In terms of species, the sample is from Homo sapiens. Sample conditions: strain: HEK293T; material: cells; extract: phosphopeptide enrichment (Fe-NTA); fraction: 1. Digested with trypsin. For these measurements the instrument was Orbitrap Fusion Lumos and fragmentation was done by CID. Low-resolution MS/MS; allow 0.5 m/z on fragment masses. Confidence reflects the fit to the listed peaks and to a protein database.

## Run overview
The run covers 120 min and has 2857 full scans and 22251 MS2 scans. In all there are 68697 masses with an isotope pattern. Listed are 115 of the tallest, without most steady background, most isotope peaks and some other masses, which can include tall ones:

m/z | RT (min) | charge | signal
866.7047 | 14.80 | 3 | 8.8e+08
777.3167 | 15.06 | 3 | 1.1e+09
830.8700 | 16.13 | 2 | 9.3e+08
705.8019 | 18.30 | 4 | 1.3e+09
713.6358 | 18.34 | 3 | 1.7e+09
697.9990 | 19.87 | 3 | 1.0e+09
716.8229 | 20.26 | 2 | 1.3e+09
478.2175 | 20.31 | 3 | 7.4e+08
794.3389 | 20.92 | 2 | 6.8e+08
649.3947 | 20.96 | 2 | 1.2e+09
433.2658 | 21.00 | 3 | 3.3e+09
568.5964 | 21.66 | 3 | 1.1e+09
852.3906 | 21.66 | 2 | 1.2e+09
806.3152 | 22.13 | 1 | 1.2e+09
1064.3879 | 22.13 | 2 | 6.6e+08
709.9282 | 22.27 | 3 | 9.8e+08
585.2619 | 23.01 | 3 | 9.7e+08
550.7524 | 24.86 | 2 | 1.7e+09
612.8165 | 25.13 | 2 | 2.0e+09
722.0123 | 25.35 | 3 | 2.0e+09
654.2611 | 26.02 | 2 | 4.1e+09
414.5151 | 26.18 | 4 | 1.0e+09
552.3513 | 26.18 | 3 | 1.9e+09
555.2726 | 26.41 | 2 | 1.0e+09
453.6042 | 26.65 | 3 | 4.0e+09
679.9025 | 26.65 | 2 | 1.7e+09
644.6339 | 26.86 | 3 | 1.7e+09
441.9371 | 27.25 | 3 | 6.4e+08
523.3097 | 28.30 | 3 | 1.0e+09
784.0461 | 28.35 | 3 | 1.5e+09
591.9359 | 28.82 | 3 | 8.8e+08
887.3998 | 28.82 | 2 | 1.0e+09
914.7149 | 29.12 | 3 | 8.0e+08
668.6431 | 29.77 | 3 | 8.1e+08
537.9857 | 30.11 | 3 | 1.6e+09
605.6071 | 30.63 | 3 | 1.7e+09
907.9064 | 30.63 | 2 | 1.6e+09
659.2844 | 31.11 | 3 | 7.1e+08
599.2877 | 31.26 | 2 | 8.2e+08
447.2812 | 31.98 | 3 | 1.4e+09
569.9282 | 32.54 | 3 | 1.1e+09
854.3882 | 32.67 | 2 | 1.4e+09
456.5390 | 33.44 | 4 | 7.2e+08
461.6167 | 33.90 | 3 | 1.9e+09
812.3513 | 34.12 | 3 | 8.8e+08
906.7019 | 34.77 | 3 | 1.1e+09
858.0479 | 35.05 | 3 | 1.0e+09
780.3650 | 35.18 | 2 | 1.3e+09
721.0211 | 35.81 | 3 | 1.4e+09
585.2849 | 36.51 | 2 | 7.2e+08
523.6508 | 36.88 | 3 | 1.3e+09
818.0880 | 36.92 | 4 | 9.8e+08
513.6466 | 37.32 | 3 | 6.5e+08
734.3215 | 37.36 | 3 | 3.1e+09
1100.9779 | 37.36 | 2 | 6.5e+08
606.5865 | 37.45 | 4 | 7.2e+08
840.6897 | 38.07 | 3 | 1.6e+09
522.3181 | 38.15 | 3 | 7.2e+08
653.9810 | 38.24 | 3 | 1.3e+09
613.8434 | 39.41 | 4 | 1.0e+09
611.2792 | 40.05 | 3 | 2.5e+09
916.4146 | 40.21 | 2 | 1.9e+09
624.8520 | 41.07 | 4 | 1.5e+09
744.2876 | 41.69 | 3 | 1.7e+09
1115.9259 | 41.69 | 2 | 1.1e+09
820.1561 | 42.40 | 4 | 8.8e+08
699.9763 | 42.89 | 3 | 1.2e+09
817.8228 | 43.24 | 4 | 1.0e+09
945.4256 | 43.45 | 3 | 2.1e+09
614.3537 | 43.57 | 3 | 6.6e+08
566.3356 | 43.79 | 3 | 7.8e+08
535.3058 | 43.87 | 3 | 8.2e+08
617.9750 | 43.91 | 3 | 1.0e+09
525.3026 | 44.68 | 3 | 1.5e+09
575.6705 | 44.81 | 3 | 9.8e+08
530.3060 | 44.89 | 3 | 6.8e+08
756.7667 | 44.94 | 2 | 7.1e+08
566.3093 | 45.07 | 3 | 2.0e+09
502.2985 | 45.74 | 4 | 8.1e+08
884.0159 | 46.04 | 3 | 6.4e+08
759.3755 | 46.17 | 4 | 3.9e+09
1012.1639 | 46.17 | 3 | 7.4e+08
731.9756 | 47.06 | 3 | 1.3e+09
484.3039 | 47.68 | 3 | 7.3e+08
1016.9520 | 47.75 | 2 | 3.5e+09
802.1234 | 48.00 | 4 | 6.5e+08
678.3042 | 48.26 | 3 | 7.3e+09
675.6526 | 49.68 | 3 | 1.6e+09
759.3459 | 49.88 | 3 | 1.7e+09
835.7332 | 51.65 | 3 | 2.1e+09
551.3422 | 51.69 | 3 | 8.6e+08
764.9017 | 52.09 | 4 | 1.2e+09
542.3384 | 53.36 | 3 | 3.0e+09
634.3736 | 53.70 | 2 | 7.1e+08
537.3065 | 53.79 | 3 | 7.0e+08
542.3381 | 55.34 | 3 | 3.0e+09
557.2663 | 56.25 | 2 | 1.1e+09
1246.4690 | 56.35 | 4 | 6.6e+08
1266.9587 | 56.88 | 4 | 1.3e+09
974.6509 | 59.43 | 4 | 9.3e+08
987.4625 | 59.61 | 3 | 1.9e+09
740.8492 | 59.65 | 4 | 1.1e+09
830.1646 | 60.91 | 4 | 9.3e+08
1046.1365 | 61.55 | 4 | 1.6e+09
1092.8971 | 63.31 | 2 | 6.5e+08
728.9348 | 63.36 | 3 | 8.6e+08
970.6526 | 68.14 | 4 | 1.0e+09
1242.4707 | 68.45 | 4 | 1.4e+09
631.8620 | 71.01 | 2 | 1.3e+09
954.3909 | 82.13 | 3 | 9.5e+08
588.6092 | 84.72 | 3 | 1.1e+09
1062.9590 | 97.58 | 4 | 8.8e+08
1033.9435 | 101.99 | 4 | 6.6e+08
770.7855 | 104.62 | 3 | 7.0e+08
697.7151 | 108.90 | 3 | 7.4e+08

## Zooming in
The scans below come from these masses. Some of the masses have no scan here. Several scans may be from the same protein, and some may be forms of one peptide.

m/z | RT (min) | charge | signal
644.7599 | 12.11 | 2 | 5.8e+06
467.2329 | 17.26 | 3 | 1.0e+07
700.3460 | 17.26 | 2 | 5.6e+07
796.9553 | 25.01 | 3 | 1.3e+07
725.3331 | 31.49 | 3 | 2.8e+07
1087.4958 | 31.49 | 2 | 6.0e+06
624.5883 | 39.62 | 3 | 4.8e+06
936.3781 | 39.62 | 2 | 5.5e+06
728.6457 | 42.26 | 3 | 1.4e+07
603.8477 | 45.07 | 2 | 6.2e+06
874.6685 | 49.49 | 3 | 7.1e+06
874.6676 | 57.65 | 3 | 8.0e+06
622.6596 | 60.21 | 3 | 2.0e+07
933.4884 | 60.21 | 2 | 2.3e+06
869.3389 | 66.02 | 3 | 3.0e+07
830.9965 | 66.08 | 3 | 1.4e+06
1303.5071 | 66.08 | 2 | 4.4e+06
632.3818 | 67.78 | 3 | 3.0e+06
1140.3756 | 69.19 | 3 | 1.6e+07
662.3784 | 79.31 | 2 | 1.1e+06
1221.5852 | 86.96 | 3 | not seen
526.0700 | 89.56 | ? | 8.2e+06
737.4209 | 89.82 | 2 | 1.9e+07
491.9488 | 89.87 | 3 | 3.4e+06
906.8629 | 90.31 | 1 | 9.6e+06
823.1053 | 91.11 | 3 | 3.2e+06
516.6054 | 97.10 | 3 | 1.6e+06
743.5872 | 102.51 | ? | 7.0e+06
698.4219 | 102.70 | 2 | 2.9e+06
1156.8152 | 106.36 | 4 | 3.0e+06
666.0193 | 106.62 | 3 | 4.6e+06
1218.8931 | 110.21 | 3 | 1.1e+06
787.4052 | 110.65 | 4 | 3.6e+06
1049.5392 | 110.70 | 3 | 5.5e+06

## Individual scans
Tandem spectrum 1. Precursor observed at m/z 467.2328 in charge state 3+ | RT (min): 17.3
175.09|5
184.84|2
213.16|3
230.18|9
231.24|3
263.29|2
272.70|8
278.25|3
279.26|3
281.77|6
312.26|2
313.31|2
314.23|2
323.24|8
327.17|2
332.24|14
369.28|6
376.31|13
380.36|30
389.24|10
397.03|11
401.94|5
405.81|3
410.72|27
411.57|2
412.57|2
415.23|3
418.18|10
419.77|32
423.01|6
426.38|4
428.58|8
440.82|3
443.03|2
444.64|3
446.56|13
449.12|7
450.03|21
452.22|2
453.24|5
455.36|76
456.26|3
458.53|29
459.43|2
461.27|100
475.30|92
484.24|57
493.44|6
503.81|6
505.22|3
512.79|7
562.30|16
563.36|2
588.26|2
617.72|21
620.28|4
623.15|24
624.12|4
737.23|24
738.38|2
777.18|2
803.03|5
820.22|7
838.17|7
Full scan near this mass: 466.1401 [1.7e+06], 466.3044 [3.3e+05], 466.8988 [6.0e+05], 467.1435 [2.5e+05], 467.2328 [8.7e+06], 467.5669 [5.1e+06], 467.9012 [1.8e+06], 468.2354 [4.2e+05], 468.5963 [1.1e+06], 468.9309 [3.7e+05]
Potential peptides:
  [+229.1629]-S[+79.9663]PENTEGK[+229.1629] (confident)
Peak assignments:
y1 376.31
y3 562.30
y4^2 332.24
y5^2 389.24
b1 397.03
b3 623.15
b4 737.23
b5 838.17
b5^2 419.77
b6^2 484.24
b7^2 512.79
y2-H2O 415.23
y5-H2O^2 380.36
b5-H2O 820.22
b5-H2O^2 410.72
b6-H2O^2 475.30
prec-H2O^3 461.27
y3 M+1 563.36
b3 M+1 624.12
b4 M+1 738.38

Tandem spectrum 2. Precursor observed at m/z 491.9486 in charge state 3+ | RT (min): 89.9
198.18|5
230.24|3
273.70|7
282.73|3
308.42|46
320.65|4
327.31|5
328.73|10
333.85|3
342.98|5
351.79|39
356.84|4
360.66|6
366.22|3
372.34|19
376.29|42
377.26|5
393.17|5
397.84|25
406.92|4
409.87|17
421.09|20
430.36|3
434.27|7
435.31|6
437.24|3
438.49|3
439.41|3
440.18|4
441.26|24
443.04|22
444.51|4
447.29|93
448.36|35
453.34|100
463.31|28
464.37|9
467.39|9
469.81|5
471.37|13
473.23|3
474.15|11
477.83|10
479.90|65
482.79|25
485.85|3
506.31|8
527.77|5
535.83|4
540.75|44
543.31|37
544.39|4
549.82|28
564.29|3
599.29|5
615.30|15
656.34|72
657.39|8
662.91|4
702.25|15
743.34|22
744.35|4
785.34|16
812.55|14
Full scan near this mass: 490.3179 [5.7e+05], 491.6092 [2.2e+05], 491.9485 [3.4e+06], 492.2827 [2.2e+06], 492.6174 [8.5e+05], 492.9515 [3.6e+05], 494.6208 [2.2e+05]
Potential peptides:
  [+229.1629]-LSLLSS[+79.9663]TSK[+229.1629] (fairly confident)
  [+229.1629]-LSLLSST[+79.9663]SK[+229.1629] (doubtful)
Peak assignments (best match):
y1 376.29
y2 463.31
y3 564.29
y4^2 366.22
y5^2 409.87
b2 430.36
b3 543.31
b4 656.34
b4^2 328.73
b5 743.34
b5^2 372.34
b7^2 506.31
b8^2 549.82
y5-H3PO4^2 360.66
b6-H3PO4 812.55
b6-H3PO4^2 406.92
b8-H2O^2 540.75
y1 M+1 377.26
y2 M+1 464.37
b3 M+1 544.39
b4 M+1 657.39
b5 M+1 744.35

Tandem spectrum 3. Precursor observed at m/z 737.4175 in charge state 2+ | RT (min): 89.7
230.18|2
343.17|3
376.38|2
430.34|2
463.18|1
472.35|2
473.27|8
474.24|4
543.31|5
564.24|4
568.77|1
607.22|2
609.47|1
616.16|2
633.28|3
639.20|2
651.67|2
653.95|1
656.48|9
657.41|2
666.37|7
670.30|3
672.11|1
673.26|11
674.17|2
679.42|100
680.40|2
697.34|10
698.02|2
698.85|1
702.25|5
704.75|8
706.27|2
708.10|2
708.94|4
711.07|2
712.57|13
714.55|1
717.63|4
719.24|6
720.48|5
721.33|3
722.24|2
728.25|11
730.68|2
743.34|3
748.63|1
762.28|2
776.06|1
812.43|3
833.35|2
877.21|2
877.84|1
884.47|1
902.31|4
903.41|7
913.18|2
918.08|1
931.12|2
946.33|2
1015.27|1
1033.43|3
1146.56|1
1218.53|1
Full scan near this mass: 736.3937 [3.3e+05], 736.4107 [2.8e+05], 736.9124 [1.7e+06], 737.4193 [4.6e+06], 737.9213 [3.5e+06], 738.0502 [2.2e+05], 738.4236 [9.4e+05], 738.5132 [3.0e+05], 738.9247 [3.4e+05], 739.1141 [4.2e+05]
Same neutral mass as scan 2, in a different charge state and at about the same time. Shared peaks include that scan's b2, b3, b4, b5 and y3.
Potential peptides:
  [+229.1629]-LSLLSS[+79.9663]TSK[+229.1629] (leaning)
  [+229.1629]-LSLLS[+79.9663]STSK[+229.1629] (doubtful)
Peak assignments (best match):
y3 564.24
b1 343.17
b2 430.34
b3 543.31
b4 656.48
b5 743.34
y4-H3PO4 633.28
y8-H3PO4 1033.43
b6-H3PO4 812.43
prec-H2O^2 728.25
b4 M+1 657.41

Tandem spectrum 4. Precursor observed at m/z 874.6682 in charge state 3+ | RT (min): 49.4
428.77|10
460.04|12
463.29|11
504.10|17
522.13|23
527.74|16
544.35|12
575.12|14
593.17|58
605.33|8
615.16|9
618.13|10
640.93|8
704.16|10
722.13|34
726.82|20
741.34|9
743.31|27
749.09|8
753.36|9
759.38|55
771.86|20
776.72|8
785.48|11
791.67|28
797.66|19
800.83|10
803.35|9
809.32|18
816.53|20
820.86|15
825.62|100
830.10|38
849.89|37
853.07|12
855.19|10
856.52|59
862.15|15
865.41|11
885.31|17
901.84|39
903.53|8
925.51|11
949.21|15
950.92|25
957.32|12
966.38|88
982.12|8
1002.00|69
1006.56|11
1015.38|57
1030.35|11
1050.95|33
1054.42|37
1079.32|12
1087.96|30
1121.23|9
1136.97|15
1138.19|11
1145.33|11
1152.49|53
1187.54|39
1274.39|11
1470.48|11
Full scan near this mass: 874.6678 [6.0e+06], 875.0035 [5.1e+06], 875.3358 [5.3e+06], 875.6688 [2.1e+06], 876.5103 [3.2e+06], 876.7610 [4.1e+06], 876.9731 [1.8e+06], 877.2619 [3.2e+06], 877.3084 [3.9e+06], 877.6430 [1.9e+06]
Potential peptides:
  [+229.1629]-AGEQQLS[+79.9663]EPEDM[+15.9949]EMEAGDTDD (confident)
Peak assignments:
y5 522.13
y6 593.17
y7 722.13
y13 1470.48
b4 615.16
b5 743.31
b6 856.52
b8 1152.49
b12^2 820.86
b13^2 885.31
b14^2 950.92
b15^2 1015.38
b16^2 1050.95
b17^2 1079.32
b18^2 1136.97
b19^2 1187.54
y5-H2O 504.10
y6-H2O 575.12
b7-H3PO4 925.51
b8-H3PO4 1054.42
b10-H3PO4^2 640.93
b12-H3PO4^2 771.86
b14-H3PO4^2 901.84
b15-H3PO4^2 966.38
b16-H3PO4^2 1002.00
b17-H3PO4^2 1030.35
b18-H3PO4^2 1087.96

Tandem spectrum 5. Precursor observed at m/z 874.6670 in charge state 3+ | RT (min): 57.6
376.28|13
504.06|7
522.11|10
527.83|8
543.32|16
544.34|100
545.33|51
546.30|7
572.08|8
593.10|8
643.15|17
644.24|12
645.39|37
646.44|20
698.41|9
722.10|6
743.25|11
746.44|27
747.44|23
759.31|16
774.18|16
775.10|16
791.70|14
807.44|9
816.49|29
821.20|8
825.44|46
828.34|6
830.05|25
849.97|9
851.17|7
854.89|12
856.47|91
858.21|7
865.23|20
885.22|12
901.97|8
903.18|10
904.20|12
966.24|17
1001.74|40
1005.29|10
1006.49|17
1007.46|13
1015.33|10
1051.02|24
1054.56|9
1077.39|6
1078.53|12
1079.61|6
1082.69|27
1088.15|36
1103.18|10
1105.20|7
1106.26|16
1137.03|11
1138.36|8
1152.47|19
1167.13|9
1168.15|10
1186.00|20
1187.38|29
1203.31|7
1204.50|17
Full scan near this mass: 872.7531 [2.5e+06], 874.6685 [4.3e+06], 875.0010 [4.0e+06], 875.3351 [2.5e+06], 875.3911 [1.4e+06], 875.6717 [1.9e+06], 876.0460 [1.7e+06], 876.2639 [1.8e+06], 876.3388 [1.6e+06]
Same precursor as scan 4, but 8 min later. The peaks in common include that scan's b12^2, b15^2, b16^2, b18^2, b19^2, y5, y6 and y7.
Potential peptides:
  [+229.1629]-AGEQQLS[+79.9663]EPEDM[+15.9949]EMEAGDTDD (tentative)
  [+229.1629]-AGEQQLS[+79.9663]EPEDMEM[+15.9949]EAGDTDD (doubtful)
Peak assignments (best match):
y5 522.11
y6 593.10
y7 722.10
b5 743.25
b6 856.47
b8 1152.47
b12^2 821.20
b15^2 1015.33
b16^2 1051.02
b18^2 1137.03
b19^2 1187.38
y5-H2O 504.06
b8-H3PO4 1054.56
b11-H3PO4^2 698.41
b14-H3PO4^2 901.97
b16-H3PO4^2 1001.74
b18-H3PO4^2 1088.15
b7-NH3 or b15-H2O^2 1006.49

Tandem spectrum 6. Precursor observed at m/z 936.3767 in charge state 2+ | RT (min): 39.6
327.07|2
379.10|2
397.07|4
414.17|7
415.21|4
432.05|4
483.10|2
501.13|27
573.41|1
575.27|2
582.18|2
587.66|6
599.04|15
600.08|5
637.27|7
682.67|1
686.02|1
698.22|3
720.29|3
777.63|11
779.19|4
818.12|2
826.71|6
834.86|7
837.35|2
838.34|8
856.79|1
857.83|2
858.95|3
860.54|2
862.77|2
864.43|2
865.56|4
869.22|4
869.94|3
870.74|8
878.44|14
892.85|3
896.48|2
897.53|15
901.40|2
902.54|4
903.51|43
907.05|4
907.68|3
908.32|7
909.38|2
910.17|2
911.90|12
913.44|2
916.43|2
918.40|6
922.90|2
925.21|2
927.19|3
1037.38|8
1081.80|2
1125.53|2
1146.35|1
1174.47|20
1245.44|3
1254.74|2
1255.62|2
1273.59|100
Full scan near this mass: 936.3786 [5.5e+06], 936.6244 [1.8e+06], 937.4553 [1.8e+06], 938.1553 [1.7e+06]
Potential peptides:
  [+229.1629]-ESEGFEEHVPS[+79.9663]DNS (fairly confident)
  [+229.1629]-ESEGFEEHVPSDNS[+79.9663] (doubtful)
Peak assignments (best match):
y5 599.04
y6 698.22
b3 575.27
b5 779.19
b6 908.32
b7 1037.38
b8 1174.47
b9 1273.59
y5-H3PO4 501.13
b9-H2O 1255.62
b11-H3PO4^2 720.29
b12-H3PO4^2 777.63
b13-H3PO4^2 834.86
b6 M+1 909.38

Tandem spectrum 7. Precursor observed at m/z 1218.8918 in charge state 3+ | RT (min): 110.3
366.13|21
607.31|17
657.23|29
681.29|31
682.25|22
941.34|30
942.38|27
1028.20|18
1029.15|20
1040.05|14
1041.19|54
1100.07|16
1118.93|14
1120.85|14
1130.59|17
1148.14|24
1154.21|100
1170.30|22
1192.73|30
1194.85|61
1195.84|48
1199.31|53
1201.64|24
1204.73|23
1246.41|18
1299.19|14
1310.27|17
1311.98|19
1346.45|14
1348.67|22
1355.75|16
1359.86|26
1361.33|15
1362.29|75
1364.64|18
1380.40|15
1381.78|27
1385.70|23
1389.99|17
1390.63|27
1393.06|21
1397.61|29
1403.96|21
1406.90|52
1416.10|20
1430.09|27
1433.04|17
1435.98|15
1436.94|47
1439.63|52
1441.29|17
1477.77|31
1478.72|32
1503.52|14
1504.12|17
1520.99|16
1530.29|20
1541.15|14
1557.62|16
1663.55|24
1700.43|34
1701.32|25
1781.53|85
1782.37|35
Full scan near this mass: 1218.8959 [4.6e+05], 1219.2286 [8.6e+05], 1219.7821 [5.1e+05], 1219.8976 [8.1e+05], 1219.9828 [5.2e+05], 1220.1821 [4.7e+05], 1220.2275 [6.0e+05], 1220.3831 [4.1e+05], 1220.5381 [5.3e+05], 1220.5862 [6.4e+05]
Potential peptides: unidentified

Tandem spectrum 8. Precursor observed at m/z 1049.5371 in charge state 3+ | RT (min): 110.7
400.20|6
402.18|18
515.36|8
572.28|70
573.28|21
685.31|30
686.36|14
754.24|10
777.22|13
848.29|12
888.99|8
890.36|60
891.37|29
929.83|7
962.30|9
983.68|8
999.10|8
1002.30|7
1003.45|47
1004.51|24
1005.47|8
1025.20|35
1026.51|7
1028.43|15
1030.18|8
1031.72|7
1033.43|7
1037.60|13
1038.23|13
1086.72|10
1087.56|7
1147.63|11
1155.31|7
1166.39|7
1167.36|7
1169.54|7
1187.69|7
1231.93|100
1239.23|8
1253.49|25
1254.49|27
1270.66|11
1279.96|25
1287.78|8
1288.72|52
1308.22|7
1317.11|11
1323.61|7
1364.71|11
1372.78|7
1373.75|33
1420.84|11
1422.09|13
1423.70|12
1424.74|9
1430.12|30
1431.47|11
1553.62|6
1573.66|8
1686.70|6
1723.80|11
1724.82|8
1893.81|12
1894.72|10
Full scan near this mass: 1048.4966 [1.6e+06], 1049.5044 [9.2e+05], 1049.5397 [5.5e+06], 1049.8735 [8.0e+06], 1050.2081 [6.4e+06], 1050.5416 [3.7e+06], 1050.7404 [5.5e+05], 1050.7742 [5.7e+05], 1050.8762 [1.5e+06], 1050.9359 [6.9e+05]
Potential peptides:
  [+229.1629]-AVS[+79.9663]PLLLTTTNSSEGLSM[+15.9949]GNYIGLINR (confident)
Peak assignments:
y3 402.18
y4 515.36
y5 572.28
y6 685.31
y7 848.29
y10 1166.39
y11 1253.49
b2 400.20
b5 777.22
b6 890.36
b7 1003.45
b12^2 754.24
b14 1723.80
b16 1893.81
b21^2 1231.93
b23^2 1317.11
b25^2 1430.12
b9-H2O 1187.69
b22-H3PO4^2 1239.23
y8 or y18-H2O^2 962.30
b25-H2O^2 or b11 1420.84
y13 or y26^2 1423.70
y5 M+1 573.28
y6 M+1 686.36
b6 M+1 891.37
b7 M+1 1004.51
y10 M+1 1167.36
b14 M+1 1724.82
b16 M+1 1894.72

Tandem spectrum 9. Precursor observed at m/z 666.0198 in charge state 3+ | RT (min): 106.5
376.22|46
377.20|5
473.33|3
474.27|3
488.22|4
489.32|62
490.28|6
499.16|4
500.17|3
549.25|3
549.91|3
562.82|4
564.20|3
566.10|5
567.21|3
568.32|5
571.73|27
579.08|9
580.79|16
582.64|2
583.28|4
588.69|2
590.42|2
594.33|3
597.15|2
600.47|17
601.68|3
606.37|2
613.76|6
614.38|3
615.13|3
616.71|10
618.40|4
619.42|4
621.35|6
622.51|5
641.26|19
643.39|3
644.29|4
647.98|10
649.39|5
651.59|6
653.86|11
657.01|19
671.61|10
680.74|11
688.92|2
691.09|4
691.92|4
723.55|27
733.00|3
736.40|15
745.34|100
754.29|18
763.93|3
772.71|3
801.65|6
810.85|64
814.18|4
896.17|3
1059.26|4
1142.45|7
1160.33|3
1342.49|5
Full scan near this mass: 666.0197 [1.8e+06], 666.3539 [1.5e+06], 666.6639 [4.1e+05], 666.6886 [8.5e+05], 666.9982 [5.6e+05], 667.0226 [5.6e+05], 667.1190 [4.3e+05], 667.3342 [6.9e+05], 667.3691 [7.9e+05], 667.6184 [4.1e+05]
Potential peptides:
  [+229.1629]-VSTPS[+79.9663]DYTLSFLK[+229.1629] (tentative)
  [+229.1629]-VSTPSDY[+79.9663]TLSFLK[+229.1629] (doubtful)
  [+229.1629]-VS[+79.9663]TPSDYTLSFLK[+229.1629] (doubtful)
  [+229.1629]-VST[+79.9663]PSDYTLSFLK[+229.1629] (doubtful)
Peak assignments (best match):
y1 376.22
y2 489.32
y4 723.55
b4 614.38
b8^2 580.79
b10^2 680.74
b11^2 754.29
b12^2 810.85
y3-H2O 618.40
b8-H2O 1142.45
b8-H2O^2 571.73
b11-H2O^2 745.34
y1 M+1 377.20
y2 M+1 490.28

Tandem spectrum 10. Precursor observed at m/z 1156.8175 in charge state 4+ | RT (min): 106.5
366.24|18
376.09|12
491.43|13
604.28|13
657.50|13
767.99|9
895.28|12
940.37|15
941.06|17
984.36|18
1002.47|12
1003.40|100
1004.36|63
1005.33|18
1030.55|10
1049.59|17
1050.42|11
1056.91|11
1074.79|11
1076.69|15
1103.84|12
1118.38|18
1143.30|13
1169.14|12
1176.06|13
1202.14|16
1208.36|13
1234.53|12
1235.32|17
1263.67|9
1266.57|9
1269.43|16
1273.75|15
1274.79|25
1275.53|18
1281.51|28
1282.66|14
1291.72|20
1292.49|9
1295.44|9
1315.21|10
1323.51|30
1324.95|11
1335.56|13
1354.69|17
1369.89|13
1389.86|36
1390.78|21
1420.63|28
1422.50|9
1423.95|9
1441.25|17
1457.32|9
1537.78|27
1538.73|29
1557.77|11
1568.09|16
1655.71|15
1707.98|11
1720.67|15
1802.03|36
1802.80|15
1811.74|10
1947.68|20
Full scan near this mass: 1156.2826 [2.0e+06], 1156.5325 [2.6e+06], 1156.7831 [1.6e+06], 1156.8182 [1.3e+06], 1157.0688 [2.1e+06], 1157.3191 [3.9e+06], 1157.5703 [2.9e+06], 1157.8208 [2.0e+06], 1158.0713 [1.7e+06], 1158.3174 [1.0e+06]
Potential peptides:
  [+229.1629]-TPQNFSVPS[+79.9663]PGPLNTPVNPSSVMSPAGSSQAEEQQYLDK[+229.1629] (tentative)
  [+229.1629]-TPQNFSVPSPGPLNT[+79.9663]PVNPSSVMSPAGSSQAEEQQYLDK[+229.1629] (doubtful)
  [+229.1629]-T[+79.9663]PQNFSVPSPGPLNTPVNPSSVMSPAGSSQAEEQQYLDK[+229.1629] (doubtful)
Peak assignments (best match):
y1 376.09
y2 491.43
y3 604.28
y5 895.28
y8 1281.51
y15^2 940.37
y17^2 1049.59
y21^2 1234.53
y22^2 1291.72
y24^2 1389.86
b7 1003.40
b26^2 1457.32
y9-NH3 1335.56
b10-H3PO4 1266.57
b11-H3PO4 1323.51
b12-H3PO4 1420.63
y32^2 or y33-H3PO4^2 1811.74
b7 M+1 1004.36
y8 M+1 1282.66

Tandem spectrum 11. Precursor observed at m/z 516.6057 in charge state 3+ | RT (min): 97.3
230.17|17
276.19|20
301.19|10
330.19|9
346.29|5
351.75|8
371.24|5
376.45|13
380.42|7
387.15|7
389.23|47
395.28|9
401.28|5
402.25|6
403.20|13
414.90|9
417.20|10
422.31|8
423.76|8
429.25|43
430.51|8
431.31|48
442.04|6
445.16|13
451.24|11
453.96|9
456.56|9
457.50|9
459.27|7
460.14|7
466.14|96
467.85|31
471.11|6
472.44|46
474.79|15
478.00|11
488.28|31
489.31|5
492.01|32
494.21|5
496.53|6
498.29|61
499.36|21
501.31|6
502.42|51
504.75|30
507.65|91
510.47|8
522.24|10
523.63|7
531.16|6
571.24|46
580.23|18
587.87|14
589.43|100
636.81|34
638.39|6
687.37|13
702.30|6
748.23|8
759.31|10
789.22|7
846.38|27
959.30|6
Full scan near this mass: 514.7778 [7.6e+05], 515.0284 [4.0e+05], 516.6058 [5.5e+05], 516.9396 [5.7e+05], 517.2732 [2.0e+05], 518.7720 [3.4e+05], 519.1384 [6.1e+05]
Potential peptides:
  [+229.1629]-AS[+79.9663]SFSGISILTR (tentative)
  [+229.1629]-ASS[+79.9663]FSGISILTR (tentative)
  [+229.1629]-ASSFS[+79.9663]GISILTR (doubtful)
Peak assignments (best match):
y2 276.19
y3 389.23
y4 502.42
y5 589.43
y7^2 380.42
b1 301.19
b4 702.30
b5 789.22
b6 846.38
b9^2 580.23
b10^2 636.81
b11^2 687.37
b7-H3PO4^2 431.31
b8-H3PO4^2 474.79
b10-H3PO4^2 587.87
b11-H3PO4^2 638.39
b6-H2O^2 or y8-H2O^2 414.90

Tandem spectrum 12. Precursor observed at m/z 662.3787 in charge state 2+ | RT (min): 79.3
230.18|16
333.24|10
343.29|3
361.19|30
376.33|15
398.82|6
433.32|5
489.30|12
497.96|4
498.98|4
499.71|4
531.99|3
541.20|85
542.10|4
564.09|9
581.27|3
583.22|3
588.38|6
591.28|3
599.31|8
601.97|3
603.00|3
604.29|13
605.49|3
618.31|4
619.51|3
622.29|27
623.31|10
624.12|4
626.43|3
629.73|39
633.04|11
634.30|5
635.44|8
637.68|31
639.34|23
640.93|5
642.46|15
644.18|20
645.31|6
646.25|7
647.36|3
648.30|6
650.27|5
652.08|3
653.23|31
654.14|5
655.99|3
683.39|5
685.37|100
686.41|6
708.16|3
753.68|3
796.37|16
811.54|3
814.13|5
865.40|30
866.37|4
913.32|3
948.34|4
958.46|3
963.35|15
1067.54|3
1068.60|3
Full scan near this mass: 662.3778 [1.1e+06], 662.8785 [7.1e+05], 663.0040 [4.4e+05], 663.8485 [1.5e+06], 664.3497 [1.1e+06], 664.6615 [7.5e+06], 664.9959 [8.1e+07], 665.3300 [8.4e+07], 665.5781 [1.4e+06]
Potential peptides:
  [+229.1629]-MPT[+79.9663]PVIK[+229.1629] (confident)
Peak assignments:
y1 376.33
y2 489.30
y3 588.38
y4 685.37
y4^2 343.29
y6 963.35
b1 361.19
b3 639.34
b6 948.34
y6-H3PO4 865.40
b3-H3PO4 541.20
a1 333.24
prec-H2O^2 653.23
b3-H3PO4 M+1 542.10
y4 M+1 686.41

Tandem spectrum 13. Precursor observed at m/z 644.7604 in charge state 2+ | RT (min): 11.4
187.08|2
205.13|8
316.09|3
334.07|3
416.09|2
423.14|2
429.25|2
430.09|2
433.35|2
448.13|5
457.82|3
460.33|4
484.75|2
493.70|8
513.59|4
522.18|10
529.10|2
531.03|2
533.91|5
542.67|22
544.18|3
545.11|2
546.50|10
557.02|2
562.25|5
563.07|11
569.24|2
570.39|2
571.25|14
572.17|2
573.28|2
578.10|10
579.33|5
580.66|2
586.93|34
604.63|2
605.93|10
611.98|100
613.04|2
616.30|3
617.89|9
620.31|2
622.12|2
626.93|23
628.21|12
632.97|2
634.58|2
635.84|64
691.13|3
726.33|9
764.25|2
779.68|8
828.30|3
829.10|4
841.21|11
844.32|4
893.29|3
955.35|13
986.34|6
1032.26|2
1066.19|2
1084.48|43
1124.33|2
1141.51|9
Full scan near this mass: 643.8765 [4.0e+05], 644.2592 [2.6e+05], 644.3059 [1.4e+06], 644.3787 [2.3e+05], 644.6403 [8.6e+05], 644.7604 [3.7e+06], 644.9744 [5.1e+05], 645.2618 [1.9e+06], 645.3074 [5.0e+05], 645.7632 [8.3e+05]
Potential peptides:
  [+229.1629]-TES[+79.9663]VDNEGE (fairly confident)
  [+229.1629]-T[+79.9663]ESVDNEGE (doubtful)
Peak assignments (best match):
y2 205.13
y3 334.07
y4 448.13
y5 563.07
y7 829.10
b2 460.33
b4 726.33
b5 841.21
b6 955.35
b7 1084.48
b8 1141.51
y3-H2O 316.09
b3-H3PO4 529.10
b4-H3PO4 628.21
b7-H3PO4 986.34
b8-NH3 1124.33
prec-H2O^2 635.84

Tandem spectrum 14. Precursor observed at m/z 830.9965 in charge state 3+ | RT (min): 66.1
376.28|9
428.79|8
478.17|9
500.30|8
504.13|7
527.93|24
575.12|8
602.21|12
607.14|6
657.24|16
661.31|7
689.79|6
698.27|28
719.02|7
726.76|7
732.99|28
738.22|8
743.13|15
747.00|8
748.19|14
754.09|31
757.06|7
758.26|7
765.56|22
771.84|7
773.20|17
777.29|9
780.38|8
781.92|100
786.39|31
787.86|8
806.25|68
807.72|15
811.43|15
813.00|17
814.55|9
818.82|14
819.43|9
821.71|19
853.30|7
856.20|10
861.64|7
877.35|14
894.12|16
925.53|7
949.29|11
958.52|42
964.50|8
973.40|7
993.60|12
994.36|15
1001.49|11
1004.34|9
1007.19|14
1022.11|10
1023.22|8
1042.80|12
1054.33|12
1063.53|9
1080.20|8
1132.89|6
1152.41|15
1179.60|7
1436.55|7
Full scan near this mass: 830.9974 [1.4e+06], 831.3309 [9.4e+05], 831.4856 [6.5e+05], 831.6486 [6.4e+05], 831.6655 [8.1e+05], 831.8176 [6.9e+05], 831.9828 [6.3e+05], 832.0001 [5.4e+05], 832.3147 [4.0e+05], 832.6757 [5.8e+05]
Potential peptides:
  [+229.1629]-AGEQQLS[+79.9663]EPEDMEMEAGDTD (fairly confident)
Peak assignments:
y5 478.17
y6 607.14
y7 738.22
b6^2 428.79
b8 1152.41
b10^2 689.79
b12^2 813.00
b13^2 877.35
b16^2 1042.80
b19^2 1179.60
y12-H2O^2 661.31
b7-H3PO4 925.53
b11-H3PO4^2 698.27
b14-H3PO4^2 894.12
b15-H3PO4^2 958.52
b18-H3PO4^2 1080.20

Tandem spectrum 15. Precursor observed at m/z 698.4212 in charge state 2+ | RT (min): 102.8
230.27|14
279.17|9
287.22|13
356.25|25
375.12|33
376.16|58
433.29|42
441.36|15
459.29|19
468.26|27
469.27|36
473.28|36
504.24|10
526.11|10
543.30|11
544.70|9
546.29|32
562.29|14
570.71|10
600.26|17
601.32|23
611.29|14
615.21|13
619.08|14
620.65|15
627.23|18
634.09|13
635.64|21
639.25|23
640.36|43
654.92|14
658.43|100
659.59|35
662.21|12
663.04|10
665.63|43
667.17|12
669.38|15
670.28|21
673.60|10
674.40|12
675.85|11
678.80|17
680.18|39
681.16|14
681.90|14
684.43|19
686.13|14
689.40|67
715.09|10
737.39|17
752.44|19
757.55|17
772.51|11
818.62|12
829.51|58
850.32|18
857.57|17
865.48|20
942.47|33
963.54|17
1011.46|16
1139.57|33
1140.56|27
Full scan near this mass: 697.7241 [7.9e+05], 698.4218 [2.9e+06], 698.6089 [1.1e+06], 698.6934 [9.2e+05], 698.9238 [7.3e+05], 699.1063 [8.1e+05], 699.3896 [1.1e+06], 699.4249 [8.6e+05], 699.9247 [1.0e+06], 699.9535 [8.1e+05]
Potential peptides:
  [+229.1629]-GS[+79.9663]IGLLLGK[+229.1629] (confident)
Peak assignments:
y1 376.16
y2 433.29
y3 546.29
y5 772.51
y6 829.51
y7 942.47
b1 287.22
b5 737.39
b6 850.32
b7 963.54
y8-H3PO4 1011.46
b2-H3PO4 356.25
b3-H3PO4 469.27
b4-H3PO4 526.11
b5-H3PO4 639.25
b6-H3PO4 752.44
b7-H3PO4 865.48
prec-H2O^2 689.40

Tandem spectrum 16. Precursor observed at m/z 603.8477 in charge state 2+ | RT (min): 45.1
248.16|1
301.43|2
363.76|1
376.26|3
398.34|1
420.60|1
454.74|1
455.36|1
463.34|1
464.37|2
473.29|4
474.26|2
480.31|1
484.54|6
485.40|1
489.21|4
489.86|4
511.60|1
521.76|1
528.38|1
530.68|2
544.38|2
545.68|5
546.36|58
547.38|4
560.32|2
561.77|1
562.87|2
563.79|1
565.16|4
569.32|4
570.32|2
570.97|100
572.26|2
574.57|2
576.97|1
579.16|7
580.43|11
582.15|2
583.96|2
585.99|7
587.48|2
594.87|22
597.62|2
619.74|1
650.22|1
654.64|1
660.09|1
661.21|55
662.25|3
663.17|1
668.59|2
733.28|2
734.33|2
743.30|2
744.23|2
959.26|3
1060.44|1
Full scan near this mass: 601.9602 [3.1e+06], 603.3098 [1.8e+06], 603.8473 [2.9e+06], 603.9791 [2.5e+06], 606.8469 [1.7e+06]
Potential peptides: no peptide assigned

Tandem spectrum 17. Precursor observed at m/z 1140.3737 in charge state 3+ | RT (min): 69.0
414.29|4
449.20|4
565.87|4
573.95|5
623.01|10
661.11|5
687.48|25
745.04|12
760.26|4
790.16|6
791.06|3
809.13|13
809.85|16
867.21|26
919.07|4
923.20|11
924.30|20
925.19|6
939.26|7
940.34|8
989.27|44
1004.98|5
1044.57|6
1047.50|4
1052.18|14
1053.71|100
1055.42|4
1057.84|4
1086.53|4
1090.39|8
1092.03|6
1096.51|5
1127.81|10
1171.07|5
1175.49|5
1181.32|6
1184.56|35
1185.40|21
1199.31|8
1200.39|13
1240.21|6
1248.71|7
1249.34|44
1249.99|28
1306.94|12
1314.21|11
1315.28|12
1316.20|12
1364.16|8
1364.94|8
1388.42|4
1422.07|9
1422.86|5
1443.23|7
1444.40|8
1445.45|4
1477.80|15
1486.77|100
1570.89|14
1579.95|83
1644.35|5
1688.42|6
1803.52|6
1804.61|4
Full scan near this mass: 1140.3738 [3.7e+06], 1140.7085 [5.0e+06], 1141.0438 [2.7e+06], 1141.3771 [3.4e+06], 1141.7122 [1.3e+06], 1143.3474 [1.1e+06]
Potential peptides:
  [+229.1629]-AIHS[+79.9663]S[+79.9663]DEDEDEDDEEDFEDDDEWED (confident)
Peak assignments:
y3 449.20
y7 923.20
y8 1052.18
y9 1199.31
y10 1314.21
y11 1443.23
b2 414.29
b8^2 623.01
b9^2 687.48
b10^2 745.04
b11^2 809.13
b13^2 924.30
b14^2 989.27
b15^2 1053.71
b17^2 1184.56
b18^2 1249.34
b20^2 1364.16
y6-H2O 790.16
y9-H2O 1181.32
b8-H3PO4^2 573.95
b11-H3PO4^2 760.26
b14-H3PO4^2 940.34
b17-H2O^2 1175.49
b18-H3PO4^2 1200.39
b20-H3PO4^2 1315.28
b5-H2O or b12^2 867.21
y6-H2O M+1 791.06

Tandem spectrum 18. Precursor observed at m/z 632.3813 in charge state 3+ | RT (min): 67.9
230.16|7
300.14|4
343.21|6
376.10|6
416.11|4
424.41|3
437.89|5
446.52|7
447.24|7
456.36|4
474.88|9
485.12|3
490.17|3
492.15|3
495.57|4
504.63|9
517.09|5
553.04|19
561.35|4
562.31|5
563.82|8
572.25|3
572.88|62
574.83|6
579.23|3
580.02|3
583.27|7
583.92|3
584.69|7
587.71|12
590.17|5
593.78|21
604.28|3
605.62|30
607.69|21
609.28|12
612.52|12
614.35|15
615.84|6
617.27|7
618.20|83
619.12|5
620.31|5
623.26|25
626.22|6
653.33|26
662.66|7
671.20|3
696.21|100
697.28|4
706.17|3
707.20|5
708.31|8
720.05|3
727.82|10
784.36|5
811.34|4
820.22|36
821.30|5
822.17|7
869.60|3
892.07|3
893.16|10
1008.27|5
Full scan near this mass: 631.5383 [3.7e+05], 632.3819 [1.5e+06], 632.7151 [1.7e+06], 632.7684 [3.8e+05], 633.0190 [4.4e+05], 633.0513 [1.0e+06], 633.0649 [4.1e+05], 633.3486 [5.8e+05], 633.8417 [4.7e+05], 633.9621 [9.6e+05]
Potential peptides:
  [+229.1629]-LIQS[+79.9663]PVTNK[+229.1629]K[+229.1629] (confident)
Peak assignments:
y6^2 572.88
b1 343.21
b2 456.36
y6-H2O^2 563.82
y7-H3PO4^2 607.69
y9-H3PO4^2 727.82
b4-H3PO4 653.33

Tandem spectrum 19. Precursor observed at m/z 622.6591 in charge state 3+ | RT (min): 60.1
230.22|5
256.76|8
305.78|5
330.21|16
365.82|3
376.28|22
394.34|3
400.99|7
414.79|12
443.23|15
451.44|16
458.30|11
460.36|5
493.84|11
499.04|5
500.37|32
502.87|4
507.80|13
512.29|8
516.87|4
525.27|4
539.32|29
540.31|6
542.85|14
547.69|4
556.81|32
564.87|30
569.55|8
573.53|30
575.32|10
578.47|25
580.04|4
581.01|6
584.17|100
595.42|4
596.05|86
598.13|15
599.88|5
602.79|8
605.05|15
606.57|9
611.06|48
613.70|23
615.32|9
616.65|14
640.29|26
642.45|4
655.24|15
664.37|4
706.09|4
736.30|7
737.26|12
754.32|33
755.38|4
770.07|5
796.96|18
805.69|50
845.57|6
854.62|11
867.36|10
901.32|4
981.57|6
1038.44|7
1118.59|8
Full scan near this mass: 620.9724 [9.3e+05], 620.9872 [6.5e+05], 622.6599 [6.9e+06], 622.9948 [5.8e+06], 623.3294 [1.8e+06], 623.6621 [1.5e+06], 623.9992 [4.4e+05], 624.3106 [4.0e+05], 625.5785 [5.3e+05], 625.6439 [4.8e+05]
Potential peptides:
  [+229.1629]-GRS[+79.9663]FAGNLNTYK[+229.1629] (confident)
Peak assignments:
y1 376.28
y2 539.32
y3 640.29
y4 754.32
y6 981.57
y7 1038.44
b3^2 305.78
b5^2 414.79
b7^2 500.37
b8^2 556.81
b9^2 613.70
b10^2 664.37
y4-H2O 736.30
b3-H3PO4 512.29
b3-H3PO4^2 256.76
b4-H3PO4^2 330.21
b5-H3PO4^2 365.82
b6-H3PO4^2 394.34
b7-H3PO4^2 451.44
b8-H3PO4^2 507.80
b8-H2O^2 547.69
b9-H3PO4^2 564.87
b10-H3PO4^2 615.32
b10-H2O^2 655.24
b2 or b6^2 443.23
y5 or b6-H2O 867.36
prec-H2O^3 616.65
y2 M+1 540.31
y4 M+1 755.38

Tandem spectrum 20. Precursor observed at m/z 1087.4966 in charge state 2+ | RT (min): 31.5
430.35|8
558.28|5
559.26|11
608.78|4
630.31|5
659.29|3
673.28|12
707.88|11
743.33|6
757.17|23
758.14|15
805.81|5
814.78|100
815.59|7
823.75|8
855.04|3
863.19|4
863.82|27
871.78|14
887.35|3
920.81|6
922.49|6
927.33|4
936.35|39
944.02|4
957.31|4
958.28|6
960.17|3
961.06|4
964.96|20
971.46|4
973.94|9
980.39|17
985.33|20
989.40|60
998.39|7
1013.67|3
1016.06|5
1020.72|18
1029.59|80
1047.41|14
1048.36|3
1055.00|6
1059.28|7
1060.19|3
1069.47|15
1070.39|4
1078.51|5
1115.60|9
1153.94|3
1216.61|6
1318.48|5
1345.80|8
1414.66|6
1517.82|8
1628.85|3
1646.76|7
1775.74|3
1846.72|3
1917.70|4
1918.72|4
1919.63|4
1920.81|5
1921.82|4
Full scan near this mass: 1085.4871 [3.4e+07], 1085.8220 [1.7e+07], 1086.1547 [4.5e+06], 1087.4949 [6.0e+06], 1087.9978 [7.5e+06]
Potential peptides:
  [+229.1629]-AEEAQK[+229.1629]TES[+79.9663]VDNEGE (confident)
Peak assignments:
y8 958.28
y9 1059.28
b2 430.35
b3 559.26
b4 630.31
b6 1115.60
b7 1216.61
b8 1345.80
b8^2 673.28
b13^2 985.33
y10-H3PO4 1318.48
y12-H3PO4 1517.82
y13-H3PO4 1646.76
y14-H3PO4 1775.74
b9-H3PO4 1414.66
b9-H3PO4^2 707.88
b11-H3PO4 1628.85
b11-H3PO4^2 814.78
b12-H3PO4^2 871.78
b13-H3PO4^2 936.35
b14-H3PO4^2 964.96
b9^2 or b10-H3PO4^2 757.17
y13-H2O^2 or b11^2 863.82
prec-H2O^2 1078.51
y9 M+1 1060.19

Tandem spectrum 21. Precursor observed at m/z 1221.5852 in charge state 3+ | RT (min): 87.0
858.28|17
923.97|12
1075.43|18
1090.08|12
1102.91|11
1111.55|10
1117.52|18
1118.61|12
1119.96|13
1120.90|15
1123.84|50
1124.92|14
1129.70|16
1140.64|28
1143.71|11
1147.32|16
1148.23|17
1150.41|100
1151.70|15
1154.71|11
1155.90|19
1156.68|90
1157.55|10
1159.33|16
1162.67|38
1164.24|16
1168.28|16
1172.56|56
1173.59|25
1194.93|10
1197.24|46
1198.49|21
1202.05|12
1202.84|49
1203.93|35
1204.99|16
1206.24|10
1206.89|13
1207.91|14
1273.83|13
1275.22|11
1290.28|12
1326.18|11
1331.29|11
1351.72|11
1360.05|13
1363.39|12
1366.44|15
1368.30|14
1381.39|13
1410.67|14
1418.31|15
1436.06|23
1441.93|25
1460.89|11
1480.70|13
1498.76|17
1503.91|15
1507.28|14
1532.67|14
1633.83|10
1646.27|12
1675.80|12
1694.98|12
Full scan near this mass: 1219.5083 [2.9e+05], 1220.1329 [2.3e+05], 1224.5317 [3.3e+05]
Potential peptides: no confident match

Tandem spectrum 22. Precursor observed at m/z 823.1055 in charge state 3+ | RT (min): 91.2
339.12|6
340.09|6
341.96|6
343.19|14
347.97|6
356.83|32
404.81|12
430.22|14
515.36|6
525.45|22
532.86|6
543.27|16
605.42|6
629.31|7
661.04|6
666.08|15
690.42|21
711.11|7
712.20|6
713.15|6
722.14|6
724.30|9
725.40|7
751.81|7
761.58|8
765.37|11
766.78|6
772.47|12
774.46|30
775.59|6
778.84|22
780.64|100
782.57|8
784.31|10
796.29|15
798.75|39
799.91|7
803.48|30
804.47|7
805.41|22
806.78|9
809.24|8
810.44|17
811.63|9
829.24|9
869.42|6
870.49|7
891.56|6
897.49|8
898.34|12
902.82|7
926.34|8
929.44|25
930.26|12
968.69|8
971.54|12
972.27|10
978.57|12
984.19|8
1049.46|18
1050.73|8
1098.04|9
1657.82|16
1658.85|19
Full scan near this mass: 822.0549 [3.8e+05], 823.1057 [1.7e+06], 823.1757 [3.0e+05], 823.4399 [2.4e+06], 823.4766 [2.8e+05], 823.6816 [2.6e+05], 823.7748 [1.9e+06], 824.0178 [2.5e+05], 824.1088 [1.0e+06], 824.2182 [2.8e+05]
Potential peptides:
  [+229.1629]-LAAGHELQPLAIVDQRPSS[+79.9663]R (tentative)
  [+229.1629]-LAAGHELQPLAIVDQRPS[+79.9663]SR (tentative)
Peak assignments (best match):
y2 341.96
y6 810.44
b1 343.19
b5^2 340.09
b6^2 404.81
b8 1049.46
b8^2 525.45
b11^2 666.08
b14 1657.82
b14^2 829.24
b16^2 971.54
y6-H3PO4^2 356.83
y8-H3PO4 926.34
y18-H3PO4^2 978.57
b19-H3PO4^2 1098.04
y6 M+1 811.63
b14 M+1 1658.85

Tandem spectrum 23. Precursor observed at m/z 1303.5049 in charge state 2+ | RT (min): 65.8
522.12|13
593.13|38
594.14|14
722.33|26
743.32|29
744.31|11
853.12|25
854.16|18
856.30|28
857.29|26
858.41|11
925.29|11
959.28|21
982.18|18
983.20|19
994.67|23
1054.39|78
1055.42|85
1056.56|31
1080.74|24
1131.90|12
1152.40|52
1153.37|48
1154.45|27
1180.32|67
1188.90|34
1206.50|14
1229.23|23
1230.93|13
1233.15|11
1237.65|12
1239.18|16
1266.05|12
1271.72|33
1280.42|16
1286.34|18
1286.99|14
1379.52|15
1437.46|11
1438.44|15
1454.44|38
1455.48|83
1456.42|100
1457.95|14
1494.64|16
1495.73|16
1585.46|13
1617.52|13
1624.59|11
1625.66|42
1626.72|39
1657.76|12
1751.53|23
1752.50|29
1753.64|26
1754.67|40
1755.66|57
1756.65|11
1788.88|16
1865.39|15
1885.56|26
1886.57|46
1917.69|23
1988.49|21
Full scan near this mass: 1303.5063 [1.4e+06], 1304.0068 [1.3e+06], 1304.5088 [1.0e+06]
Against scan 4, this peptide measures about 15.99 Da lighter. Shared peaks include scan 4's b5, b6, b8, y5, y6 and y7. Shifted by that mass: scan 4's y13 to 1454.44.
Potential peptides:
  [+229.1629]-AGEQQLS[+79.9663]EPEDMEMEAGDTDD (confident)
Peak assignments:
y5 522.12
y6 593.13
y7 722.33
y8 853.12
y9 982.18
y13 1454.44
b5 743.32
b6 856.30
b8 1152.40
b12 1624.59
b7-H3PO4 925.29
b8-H3PO4 1054.39
y6 M+1 594.14
b5 M+1 744.31
b8 M+1 1153.37

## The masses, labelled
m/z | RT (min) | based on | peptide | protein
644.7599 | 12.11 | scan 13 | [+229.1629]-TES[+79.9663]VDNEGE (site uncertain) | HMGN3
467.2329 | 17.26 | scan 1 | [+229.1629]-S[+79.9663]PENTEGK[+229.1629] | HMGN3
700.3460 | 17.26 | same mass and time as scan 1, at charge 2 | [+229.1629]-S[+79.9663]PENTEGK[+229.1629] | HMGN3
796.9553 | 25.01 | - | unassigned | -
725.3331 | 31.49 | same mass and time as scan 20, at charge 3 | [+229.1629]-AEEAQK[+229.1629]TES[+79.9663]VDNEGE | HMGN3
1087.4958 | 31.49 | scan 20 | [+229.1629]-AEEAQK[+229.1629]TES[+79.9663]VDNEGE | HMGN3
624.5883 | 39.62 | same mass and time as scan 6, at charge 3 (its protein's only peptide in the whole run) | [+229.1629]-ESEGFEEHVPS[+79.9663]DNS (site uncertain) | YPEL5 (rests on one peptide)
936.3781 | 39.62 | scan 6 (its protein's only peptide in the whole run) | [+229.1629]-ESEGFEEHVPS[+79.9663]DNS (site uncertain) | YPEL5 (rests on one peptide)
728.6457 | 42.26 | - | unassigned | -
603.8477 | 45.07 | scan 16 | unassigned | -
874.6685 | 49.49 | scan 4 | [+229.1629]-AGEQQLS[+79.9663]EPEDM[+15.9949]EMEAGDTDD | USP7
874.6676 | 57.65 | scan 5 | [+229.1629]-AGEQQLS[+79.9663]EPEDM[+15.9949]EMEAGDTDD (site uncertain) | USP7
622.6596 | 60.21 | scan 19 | [+229.1629]-GRS[+79.9663]FAGNLNTYK[+229.1629] | PFKP
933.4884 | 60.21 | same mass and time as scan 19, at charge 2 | [+229.1629]-GRS[+79.9663]FAGNLNTYK[+229.1629] | PFKP
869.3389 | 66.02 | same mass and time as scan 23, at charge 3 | [+229.1629]-AGEQQLS[+79.9663]EPEDMEMEAGDTDD | USP7
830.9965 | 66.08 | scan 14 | [+229.1629]-AGEQQLS[+79.9663]EPEDMEMEAGDTD | USP7
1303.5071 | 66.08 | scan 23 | [+229.1629]-AGEQQLS[+79.9663]EPEDMEMEAGDTDD | USP7
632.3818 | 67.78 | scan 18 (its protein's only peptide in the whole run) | [+229.1629]-LIQS[+79.9663]PVTNK[+229.1629]K[+229.1629] | PIGW (rests on one peptide)
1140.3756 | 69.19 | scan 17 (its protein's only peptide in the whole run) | [+229.1629]-AIHS[+79.9663]S[+79.9663]DEDEDEDDEEDFEDDDEWED | WASL (rests on one peptide)
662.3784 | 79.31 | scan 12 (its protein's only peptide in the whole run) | [+229.1629]-MPT[+79.9663]PVIK[+229.1629] | FH (rests on one peptide)
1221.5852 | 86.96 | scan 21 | unassigned | -
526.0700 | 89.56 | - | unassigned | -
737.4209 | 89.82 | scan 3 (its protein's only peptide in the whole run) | [+229.1629]-LSLLSS[+79.9663]TSK[+229.1629] (site uncertain) | TFAP2D (or a close relative) (rests on one peptide)
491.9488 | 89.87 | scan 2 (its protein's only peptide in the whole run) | [+229.1629]-LSLLSS[+79.9663]TSK[+229.1629] (site uncertain) | TFAP2D (or a close relative) (rests on one peptide)
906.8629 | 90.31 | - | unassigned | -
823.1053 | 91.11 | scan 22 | [+229.1629]-LAAGHELQPLAIVDQRPSS[+79.9663]R (site uncertain) | GJA1
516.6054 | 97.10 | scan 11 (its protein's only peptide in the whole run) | [+229.1629]-AS[+79.9663]SFSGISILTR (site uncertain) | R3HDM2 (rests on one peptide)
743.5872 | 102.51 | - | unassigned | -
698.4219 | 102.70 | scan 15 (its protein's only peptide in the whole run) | [+229.1629]-GS[+79.9663]IGLLLGK[+229.1629] | AMOTL1 (rests on one peptide)
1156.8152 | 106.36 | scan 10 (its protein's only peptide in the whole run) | [+229.1629]-TPQNFSVPS[+79.9663]PGPLNTPVNPSSVMSPAGSSQAEEQQYLDK[+229.1629] (uncertain) | MED15, if the peptide is right (rests on one peptide)
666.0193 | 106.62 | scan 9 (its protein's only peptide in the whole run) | [+229.1629]-VSTPS[+79.9663]DYTLSFLK[+229.1629] (site uncertain) | MEN1 (rests on one peptide)
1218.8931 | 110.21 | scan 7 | unassigned | -
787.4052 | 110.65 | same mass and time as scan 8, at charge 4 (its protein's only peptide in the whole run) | [+229.1629]-AVS[+79.9663]PLLLTTTNSSEGLSM[+15.9949]GNYIGLINR | EIF2AK2 (rests on one peptide)
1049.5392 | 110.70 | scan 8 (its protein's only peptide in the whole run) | [+229.1629]-AVS[+79.9663]PLLLTTTNSSEGLSM[+15.9949]GNYIGLINR | EIF2AK2 (rests on one peptide)

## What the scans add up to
- Scans 1, 13 and 20: 3 peptides of High mobility group nucleosome-binding domain-containing protein 3 (HMGN3, Q15651). These scans cover residues 6-13 and 85-99 of its 99 residues.
- Scans 4, 5, 14 and 23: 2 peptides of Ubiquitin carboxyl-terminal hydrolase 7 (USP7, Q93009). These scans cover residues 12-32 of its 1102 residues.